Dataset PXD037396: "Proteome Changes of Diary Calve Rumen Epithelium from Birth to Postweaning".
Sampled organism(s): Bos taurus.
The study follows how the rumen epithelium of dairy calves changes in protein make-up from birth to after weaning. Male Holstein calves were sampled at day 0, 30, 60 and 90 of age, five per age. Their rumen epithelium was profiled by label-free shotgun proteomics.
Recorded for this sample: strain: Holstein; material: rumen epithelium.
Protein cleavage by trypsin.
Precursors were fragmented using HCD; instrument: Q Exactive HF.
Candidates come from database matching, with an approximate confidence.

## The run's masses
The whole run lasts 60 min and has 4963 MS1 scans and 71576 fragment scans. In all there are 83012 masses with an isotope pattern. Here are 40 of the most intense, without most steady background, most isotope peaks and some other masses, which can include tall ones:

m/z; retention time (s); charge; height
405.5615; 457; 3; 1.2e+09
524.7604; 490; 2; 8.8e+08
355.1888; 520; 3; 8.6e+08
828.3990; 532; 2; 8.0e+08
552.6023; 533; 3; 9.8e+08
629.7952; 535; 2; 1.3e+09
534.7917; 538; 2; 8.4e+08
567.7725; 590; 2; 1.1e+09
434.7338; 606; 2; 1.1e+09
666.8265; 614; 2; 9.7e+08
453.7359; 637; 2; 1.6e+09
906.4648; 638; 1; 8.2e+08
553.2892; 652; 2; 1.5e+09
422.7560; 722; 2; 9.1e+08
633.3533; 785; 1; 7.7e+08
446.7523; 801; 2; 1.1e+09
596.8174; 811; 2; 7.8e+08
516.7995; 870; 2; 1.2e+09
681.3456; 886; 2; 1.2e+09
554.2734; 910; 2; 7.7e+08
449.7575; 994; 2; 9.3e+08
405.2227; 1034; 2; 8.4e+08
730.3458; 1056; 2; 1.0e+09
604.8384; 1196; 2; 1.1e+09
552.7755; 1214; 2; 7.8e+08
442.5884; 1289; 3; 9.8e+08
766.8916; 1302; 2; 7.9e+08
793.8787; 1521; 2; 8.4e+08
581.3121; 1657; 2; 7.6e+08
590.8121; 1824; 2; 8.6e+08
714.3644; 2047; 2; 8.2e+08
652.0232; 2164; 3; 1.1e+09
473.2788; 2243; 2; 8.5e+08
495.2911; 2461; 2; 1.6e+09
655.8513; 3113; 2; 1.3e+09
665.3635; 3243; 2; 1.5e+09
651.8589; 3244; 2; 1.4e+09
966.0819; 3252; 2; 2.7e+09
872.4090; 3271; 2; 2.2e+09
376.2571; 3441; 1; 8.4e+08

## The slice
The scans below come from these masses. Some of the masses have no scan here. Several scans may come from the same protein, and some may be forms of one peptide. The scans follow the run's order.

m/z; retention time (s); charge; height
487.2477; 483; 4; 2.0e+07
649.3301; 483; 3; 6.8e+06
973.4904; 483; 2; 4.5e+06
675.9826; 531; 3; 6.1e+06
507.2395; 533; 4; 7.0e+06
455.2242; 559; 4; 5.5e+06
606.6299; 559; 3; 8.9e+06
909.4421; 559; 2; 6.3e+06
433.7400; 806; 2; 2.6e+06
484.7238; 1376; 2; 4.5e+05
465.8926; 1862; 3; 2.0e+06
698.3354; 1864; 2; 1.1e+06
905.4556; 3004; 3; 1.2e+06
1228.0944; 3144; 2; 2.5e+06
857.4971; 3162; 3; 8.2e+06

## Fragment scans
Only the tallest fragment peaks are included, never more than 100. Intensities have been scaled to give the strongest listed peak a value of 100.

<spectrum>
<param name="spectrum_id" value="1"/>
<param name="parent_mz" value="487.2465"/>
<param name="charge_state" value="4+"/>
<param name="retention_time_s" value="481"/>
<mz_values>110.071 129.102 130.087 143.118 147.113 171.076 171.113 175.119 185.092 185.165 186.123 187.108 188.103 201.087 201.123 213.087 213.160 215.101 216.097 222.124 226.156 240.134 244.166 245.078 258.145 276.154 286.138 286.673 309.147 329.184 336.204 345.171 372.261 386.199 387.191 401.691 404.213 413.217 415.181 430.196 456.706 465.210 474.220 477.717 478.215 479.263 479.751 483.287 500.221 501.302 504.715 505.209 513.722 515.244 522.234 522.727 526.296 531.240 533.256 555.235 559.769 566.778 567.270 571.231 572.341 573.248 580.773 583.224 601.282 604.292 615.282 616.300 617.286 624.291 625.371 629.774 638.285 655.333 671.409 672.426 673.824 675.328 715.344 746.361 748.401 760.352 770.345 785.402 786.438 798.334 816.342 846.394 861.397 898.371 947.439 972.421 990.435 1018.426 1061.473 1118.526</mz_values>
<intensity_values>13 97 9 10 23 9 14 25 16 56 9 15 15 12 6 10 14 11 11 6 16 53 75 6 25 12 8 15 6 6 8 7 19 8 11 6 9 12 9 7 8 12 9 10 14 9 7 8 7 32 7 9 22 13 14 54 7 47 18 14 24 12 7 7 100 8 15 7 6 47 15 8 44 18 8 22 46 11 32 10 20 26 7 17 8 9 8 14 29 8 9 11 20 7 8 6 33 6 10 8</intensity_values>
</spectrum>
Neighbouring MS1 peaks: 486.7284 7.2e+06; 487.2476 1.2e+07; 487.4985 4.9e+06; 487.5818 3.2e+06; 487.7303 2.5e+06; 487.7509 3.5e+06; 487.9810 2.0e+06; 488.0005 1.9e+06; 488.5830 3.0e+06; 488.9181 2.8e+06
Ions assigned: y1+ +K 147.113 | y2+ +P 244.166 | y3+ +K 372.261 | y4+ +E 501.302 | y5+ +A 572.341 | y5++ 286.673 | y6+ +V 671.409 | y6++ 336.204 | y7+ +D 786.438 | b2+ +KE 258.145 | b7+ 846.394 | b8+ +T 947.439 | b8++ 474.220 | b9+ +N 1061.473 | b9++ 531.240 | b10++ +V 580.773 | b11++ +D 638.285 | y1-H2O+ 129.102 | y1-NH3+ 130.087 | y2-H2O+ 226.156 | y4-H2O+ 483.287 | b2-H2O+ 240.134 | b5-NH3++ 286.138 | b7-NH3++ 415.181 | b8-H2O++ 465.210 | b9-H2O++ 522.234 | b9-NH3++ 522.727 | b11-NH3++ 629.774 | int. VA-CO 143.118 | int. VA 171.113 | int. VD-CO 187.108 | int. TN-CO 188.103 | int. AE 201.087 | int. VD 215.101 | int. TN 216.097 | int. DE 245.078 | int. AEK 329.184 | int. TNVD 430.196
Peptide matches:
1. KESKDEETNVDVAEKPK - 0.99

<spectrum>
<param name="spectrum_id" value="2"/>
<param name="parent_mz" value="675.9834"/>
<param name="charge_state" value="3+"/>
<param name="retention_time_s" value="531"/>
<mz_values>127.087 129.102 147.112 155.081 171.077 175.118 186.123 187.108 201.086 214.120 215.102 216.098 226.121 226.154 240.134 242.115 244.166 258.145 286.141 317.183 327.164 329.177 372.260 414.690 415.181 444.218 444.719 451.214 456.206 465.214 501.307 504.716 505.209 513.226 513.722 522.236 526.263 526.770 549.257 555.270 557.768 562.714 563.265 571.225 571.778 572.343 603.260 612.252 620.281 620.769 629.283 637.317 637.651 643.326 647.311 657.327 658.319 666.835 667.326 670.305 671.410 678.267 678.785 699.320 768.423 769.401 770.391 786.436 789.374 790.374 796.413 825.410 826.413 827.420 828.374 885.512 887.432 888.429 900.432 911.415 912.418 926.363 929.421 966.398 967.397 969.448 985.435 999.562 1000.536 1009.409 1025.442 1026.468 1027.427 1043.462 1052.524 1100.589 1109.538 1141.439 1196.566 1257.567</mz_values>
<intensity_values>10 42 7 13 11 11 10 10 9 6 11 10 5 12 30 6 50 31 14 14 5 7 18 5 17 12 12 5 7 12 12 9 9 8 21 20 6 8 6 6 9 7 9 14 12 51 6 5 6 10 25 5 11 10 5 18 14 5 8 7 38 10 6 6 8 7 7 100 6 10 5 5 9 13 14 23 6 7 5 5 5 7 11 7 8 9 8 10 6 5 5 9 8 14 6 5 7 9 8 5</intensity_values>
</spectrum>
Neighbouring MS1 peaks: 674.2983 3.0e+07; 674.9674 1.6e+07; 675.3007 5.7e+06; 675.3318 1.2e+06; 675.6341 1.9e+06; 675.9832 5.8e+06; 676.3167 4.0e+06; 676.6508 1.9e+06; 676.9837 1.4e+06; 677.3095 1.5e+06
Compared with scan 1, the neutral mass is about 79.97 Da heavier. The peaks in common include that scan's b2+, y1+, y2+, y3+, y4+, y5+, y6+ and y7+. Shifted by that mass, divided by the ion's charge: scan 1's b7+ to 926.363, b9+ to 1141.439, b9++ to 571.225, b10++ to 620.769, b11++ to 678.267.
Ions assigned: y1+ +K 147.112 | y2+ +P 244.166 | y3+ +K 372.260 | y4+ +E 501.307 | y5+ +A 572.343 | y6+ +V 671.410 | y7+ +D 786.436 | y8+ +V 885.512 | y9+ +N 999.562 | y10+ +T 1100.589 | b2+ +KE 258.145 | b7+ 926.363 | b9+ +TN 1141.439 | b9++ 571.225 | b10++ +V 620.769 | b11++ +D 678.267 | y1-H2O+ 129.102 | y2-H2O+ 226.154 | y7-H2O+ 768.423 | y7-NH3+ 769.401 | y16-H3PO4++ 900.432 | b2-H2O+ 240.134 | b3-H3PO4+ 327.164 | b6-H3PO4+ 699.320 | b7-H3PO4+ 828.374 | b7-H3PO4++ 414.690 | b8-H3PO4+ 929.421 | b8-H3PO4++ 465.214 | b9-H3PO4+ 1043.462 | b9-H3PO4++ 522.236 | b9-NH3++ 562.714 | b10-H3PO4++ 571.778 | b10-NH3++ 612.252 | b11-H3PO4+ 1257.567 | b11-H3PO4++ 629.283 | parent-H3PO4+++ 643.326 | parent-NH3+++ 670.305 | int. NV-CO 186.123 | int. VD-CO 187.108 | int. AE 201.086 | int. NV 214.120 | int. VD 215.102 | int. TN 216.098 | int. DVA 286.141 | int. DVAE 415.181
Peptide matches:
1. KES(ph)KDEETNVDVAEKPK - 0.98

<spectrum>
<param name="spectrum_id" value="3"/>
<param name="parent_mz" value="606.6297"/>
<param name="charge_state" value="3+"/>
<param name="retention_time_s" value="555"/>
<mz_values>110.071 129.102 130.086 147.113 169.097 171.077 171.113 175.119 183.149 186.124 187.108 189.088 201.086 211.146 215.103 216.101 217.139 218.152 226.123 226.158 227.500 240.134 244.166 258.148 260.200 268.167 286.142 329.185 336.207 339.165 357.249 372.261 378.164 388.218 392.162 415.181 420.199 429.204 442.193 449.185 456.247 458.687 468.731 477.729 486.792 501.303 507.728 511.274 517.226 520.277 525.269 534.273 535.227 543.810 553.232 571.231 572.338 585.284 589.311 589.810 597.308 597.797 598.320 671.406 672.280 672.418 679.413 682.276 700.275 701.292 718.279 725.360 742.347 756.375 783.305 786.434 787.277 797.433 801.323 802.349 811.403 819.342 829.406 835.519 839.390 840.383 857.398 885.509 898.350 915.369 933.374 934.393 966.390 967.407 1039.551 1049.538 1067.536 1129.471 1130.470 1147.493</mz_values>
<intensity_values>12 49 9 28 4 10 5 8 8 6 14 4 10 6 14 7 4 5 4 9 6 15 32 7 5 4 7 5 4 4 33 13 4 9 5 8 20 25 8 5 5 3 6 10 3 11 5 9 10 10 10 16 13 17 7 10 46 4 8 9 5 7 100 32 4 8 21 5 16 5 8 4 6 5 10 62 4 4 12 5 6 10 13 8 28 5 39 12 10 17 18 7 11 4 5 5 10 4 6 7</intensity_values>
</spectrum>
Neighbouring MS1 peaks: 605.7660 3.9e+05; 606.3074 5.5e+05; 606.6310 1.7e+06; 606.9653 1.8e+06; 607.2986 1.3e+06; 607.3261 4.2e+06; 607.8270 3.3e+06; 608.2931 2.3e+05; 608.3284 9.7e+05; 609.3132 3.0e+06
Against scan 1, the neutral mass is about 128.09 Da lighter. The peaks in common include that scan's y1+, y2+, y3+, y4+, y5+, y6+, y6++ and y7+. Shifted by that mass: that scan's b8+ to 819.342 (b7+ here), b9+ to 933.374 (b8+ here).
Ions assigned: y1+ +K 147.113 | y2+ +P 244.166 | y3+ +K 372.261 | y4+ +E 501.303 | y5+ +A 572.338 | y6+ +V 671.406 | y6++ 336.207 | y7+ +D 786.434 | y8+ +V 885.509 | b6+ 718.279 | b7+ +T 819.342 | b8+ +N 933.374 | y1-H2O+ 129.102 | y1-NH3+ 130.086 | b4-H2O+ 442.193 | b5-H2O+ 571.231 | b6-H2O+ 700.275 | b7-H2O+ 801.323 | b8-H2O+ 915.369 | b8-NH3++ 458.687 | b9-H2O++ 507.728 | b10-H2O+ 1129.471 | a2+ 189.088 | int. DVA 286.142 | int. DVAE 415.181 | b10-H2O+ isotope 1130.470
Peptide matches:
1. ESKDEETNVDVAEKPK - 0.99

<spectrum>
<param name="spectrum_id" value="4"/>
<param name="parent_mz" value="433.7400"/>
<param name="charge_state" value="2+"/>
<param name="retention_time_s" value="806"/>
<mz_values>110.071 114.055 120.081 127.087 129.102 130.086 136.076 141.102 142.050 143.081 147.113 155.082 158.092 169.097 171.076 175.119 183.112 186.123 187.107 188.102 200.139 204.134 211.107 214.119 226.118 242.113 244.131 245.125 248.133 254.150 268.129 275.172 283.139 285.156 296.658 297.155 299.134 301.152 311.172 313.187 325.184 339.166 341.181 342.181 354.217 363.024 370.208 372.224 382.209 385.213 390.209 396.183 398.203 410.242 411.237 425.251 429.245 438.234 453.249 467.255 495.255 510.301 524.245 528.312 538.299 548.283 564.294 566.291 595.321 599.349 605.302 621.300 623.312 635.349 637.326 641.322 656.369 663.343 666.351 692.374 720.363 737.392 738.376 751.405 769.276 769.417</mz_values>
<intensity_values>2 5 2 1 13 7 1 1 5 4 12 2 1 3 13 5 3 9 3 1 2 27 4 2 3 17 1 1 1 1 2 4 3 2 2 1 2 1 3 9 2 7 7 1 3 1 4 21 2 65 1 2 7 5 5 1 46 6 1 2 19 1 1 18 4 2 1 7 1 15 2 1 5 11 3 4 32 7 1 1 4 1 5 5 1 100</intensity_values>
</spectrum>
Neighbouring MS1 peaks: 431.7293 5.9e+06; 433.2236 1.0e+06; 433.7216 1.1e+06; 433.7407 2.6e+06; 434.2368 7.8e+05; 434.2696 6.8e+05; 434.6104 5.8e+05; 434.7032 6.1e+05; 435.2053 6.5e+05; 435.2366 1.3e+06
Ions assigned: y1+ +K 147.113 | y2+ +G 204.134 | y3+ +A 275.172 | b8+ 663.343 | b9+ +G 720.363 | y1-H2O+ 129.102 | y1-NH3+ 130.086 | y2-H2O+ 186.123 | y2-NH3+ 187.107 | y8-NH3+ 637.326 | a8+ 635.349 | a9+ 692.374
Peptide matches:
1. (ac)-VAPPGGAAGK - 0.30

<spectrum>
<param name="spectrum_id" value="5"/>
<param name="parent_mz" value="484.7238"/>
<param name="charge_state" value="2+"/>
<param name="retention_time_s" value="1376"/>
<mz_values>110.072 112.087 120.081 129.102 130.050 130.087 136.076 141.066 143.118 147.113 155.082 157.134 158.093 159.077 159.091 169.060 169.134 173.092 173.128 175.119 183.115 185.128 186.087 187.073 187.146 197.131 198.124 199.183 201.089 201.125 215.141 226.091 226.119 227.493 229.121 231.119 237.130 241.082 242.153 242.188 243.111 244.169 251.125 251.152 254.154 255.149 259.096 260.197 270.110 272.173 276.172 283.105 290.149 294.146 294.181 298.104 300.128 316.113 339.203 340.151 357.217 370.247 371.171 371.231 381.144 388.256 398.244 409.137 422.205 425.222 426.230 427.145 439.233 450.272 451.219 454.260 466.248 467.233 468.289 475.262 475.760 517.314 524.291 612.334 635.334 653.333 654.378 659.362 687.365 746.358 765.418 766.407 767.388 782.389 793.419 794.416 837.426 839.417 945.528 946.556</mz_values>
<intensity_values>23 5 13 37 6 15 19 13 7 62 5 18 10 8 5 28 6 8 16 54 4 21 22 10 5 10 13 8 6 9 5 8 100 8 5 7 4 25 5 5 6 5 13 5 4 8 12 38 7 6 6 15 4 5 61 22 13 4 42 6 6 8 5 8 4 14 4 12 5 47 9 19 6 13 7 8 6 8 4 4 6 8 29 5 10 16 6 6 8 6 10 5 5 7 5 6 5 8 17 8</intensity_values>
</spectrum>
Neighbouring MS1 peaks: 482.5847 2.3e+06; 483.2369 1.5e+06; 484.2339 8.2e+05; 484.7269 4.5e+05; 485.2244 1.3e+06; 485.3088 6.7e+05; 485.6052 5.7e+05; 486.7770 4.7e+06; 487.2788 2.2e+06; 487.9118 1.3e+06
Ions assigned: y1+ +K 147.113 | y2+ +F 294.181 | y3+ +M 425.222 | y4+ +V 524.291 | y5+ +E 653.333 | b2+ +EG 187.073 | b3+ +E 316.113 | y1-H2O+ 129.102 | y1-NH3+ 130.087 | y2-H2O+ 276.172 | b2-H2O+ 169.060 | b3-H2O+ 298.104 | b4-H2O+ 427.145 | a2+ 159.077 | immonium F 120.081
Peptide matches:
1. EGEEVMFK - 0.99

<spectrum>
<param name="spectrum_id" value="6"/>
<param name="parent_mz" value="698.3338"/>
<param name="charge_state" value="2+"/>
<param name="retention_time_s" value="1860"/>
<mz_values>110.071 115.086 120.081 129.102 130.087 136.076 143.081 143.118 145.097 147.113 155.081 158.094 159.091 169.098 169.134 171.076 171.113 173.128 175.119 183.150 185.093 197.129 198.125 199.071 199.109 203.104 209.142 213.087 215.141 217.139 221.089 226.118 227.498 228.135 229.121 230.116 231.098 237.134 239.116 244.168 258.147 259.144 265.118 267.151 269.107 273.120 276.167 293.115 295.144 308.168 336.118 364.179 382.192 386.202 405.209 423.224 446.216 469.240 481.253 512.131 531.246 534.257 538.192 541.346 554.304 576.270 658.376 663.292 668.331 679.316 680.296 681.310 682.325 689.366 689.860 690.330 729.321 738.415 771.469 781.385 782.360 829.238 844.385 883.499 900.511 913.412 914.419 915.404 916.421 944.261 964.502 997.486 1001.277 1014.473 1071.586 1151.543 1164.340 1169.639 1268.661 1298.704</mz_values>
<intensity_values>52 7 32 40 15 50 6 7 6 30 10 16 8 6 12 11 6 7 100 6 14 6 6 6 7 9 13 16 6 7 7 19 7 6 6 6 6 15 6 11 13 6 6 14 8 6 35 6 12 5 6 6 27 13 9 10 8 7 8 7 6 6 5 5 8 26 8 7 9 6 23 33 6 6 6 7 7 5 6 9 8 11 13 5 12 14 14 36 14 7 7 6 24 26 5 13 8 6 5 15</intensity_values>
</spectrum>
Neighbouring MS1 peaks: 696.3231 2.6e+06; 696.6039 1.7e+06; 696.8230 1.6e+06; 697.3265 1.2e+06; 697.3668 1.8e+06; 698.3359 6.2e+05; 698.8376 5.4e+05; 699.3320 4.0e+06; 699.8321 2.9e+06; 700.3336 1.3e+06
Ions assigned: y1+ +K 147.113 | y3+ +FE 423.224 | y5+ +EE 681.310 | y6+ +Y 844.385 | y7+ +A 915.404 | y8+ +V 1014.473 | y9+ +H 1151.543 | y9++ 576.270 | b3+ +LMH 382.192 | b4+ +V 481.253 | y1-H2O+ 129.102 | y1-NH3+ 130.087 | y2-H2O+ 258.147 | y3-H2O+ 405.209 | y4-H2O+ 534.257 | y5-H2O+ 663.292 | b3-H2O+ 364.179 | a2+ 217.139 | immonium H 110.071 | immonium F 120.081 | immonium Y 136.076
Peptide matches:
1. LMHVAYEEFEK - 0.99

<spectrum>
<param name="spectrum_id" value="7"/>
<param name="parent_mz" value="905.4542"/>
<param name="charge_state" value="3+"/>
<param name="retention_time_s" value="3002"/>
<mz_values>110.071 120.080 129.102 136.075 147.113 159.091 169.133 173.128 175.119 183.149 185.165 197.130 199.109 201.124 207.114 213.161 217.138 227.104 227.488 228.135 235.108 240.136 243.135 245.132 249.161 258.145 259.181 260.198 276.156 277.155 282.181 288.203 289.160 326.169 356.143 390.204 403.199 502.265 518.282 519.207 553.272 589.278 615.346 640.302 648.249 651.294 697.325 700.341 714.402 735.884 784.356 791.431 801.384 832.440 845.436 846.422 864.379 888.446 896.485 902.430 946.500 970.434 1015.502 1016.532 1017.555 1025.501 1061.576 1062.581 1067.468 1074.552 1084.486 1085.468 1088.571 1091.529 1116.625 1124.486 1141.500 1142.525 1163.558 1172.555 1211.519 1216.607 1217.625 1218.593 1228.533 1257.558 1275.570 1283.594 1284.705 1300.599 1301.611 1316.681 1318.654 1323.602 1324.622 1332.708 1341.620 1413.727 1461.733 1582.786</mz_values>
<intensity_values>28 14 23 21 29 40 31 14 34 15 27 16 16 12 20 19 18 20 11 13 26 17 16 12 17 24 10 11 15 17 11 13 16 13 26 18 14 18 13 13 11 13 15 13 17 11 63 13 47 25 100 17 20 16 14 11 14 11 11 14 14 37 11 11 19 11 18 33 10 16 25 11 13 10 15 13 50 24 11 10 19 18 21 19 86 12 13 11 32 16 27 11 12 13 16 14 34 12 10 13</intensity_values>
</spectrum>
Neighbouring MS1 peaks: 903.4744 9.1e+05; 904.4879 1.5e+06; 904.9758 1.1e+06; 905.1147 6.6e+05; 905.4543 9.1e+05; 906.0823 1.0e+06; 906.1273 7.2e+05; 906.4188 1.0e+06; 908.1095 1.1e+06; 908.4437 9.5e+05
Ions assigned: y1+ +K 147.113 | y2+ +E 276.156 | y4+ +LE 518.282 | y6+ +PV 714.402 | y7+ +M 845.436 | y10+ +EEL 1216.607 | b2+ +EK 258.145 | b9+ 1172.555 | b10+ +Q 1300.599 | b21++ 1283.594 | y1-H2O+ 129.102 | b2-H2O+ 240.136 | b8-H2O+ 1025.501 | immonium H 110.071 | immonium Y 136.075 | immonium W 159.091 | b10+ isotope 1301.611
Peptide matches:
1. EKVWAHYEEQPVEELMPVLEEK with an M+2 precursor - 0.80

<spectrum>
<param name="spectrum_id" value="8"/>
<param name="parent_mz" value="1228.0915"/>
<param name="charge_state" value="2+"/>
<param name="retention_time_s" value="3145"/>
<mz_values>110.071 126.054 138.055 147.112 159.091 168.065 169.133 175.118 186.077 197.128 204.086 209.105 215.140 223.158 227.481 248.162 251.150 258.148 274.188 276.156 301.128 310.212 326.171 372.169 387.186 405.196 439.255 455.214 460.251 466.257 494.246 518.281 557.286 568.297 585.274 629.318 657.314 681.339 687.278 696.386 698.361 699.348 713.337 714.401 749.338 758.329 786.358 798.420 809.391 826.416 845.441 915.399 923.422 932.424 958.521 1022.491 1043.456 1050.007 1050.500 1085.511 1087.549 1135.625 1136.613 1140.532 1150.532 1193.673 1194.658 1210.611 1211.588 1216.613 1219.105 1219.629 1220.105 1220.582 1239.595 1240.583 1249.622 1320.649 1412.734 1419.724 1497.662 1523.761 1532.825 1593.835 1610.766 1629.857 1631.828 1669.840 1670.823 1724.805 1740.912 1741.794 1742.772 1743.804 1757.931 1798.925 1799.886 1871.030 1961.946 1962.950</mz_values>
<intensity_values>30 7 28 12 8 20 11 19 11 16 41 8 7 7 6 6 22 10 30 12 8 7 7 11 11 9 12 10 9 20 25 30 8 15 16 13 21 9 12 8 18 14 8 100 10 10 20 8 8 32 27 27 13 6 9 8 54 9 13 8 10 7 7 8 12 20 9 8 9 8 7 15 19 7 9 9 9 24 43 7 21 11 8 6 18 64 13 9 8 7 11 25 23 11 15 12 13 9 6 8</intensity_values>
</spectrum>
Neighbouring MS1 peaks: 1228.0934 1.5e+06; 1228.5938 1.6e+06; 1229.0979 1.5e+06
Ions assigned: y1+ +K 147.112 | y2+ +E 276.156 | y3+ +E 405.196 | y4+ +L 518.281 | y6+ +PV 714.401 | y7+ +M 845.441 | y8+ +L 958.521 | y9+ +E 1087.549 | y10+ +E 1216.613 | y12+ +PV 1412.734 | y14+ +EQ 1669.840 | y16+ +YE 1961.946 | y17++ +H 1050.007 | y18++ +A 1085.511 | b4+ 494.246 | b5+ +Y 657.314 | b6+ +E 786.358 | b7+ +E 915.399 | b8+ +Q 1043.456 | b9+ +P 1140.532 | b10+ +V 1239.595 | b12+ +EE 1497.662 | b12++ 749.338 | b13+ +L 1610.766 | b14+ +M 1741.794 | y2-H2O+ 258.148 | y3-H2O+ 387.186 | y6-H2O+ 696.386 | y12-NH3++ 698.361 | y13-NH3+ 1523.761 | y14-H2O++ 826.416 | a4+ 466.257 | a5+ 629.318 | a10+ 1211.588 | parent-H2O++ 1219.105 | int. PV-CO 169.133 | int. PV 197.128 | int. AH 209.105 | int. HY 301.128 | int. PVL 310.212 | int. PVE 326.171 | int. AHY 372.169 | int. PVLE 439.255 | int. PVEE 455.214 | int. PVEEL 568.297 | immonium H 110.071 | immonium W 159.091 | y17++ isotope 1050.500 | y16+ isotope 1962.950
Peptide matches:
1. VWAHYEEQPVEELMPVLEEK - 0.99

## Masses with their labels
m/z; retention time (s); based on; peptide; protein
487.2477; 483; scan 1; KESKDEETNVDVAEKPK; SLC16A1
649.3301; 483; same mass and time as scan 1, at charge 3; KESKDEETNVDVAEKPK; SLC16A1
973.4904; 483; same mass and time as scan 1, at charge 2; KESKDEETNVDVAEKPK; SLC16A1
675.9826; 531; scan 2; KES(ph)KDEETNVDVAEKPK; SLC16A1
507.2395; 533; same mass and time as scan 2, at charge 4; KES(ph)KDEETNVDVAEKPK; SLC16A1
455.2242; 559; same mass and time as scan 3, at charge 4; ESKDEETNVDVAEKPK; SLC16A1
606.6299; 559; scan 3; ESKDEETNVDVAEKPK; SLC16A1
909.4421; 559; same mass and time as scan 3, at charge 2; ESKDEETNVDVAEKPK; SLC16A1
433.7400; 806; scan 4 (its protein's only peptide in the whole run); (ac)-VAPPGGAAGK (only a guess); KCP, if the peptide is right (rests on one peptide)
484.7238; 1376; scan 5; EGEEVMFK; DYNC1H1
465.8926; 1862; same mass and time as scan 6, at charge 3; LMHVAYEEFEK; DYNC1H1
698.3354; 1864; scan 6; LMHVAYEEFEK; DYNC1H1
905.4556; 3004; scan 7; EKVWAHYEEQPVEELMPVLEEK with an M+2 precursor (uncertain); SND1, if the peptide is right
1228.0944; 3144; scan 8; VWAHYEEQPVEELMPVLEEK; SND1
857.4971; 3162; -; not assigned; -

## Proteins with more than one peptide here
- Scans 1, 2 and 3: 2 peptides of Monocarboxylate transporter 1 (SLC16A1, Q3MHW6). These scans cover residues 460-476 of its 501 residues.
- Scans 5 and 6: 2 peptides of Cytoplasmic dynein 1 heavy chain 1 (DYNC1H1, E1BDX8). These scans cover residues 400-410 and 1705-1712 of its 4671 residues.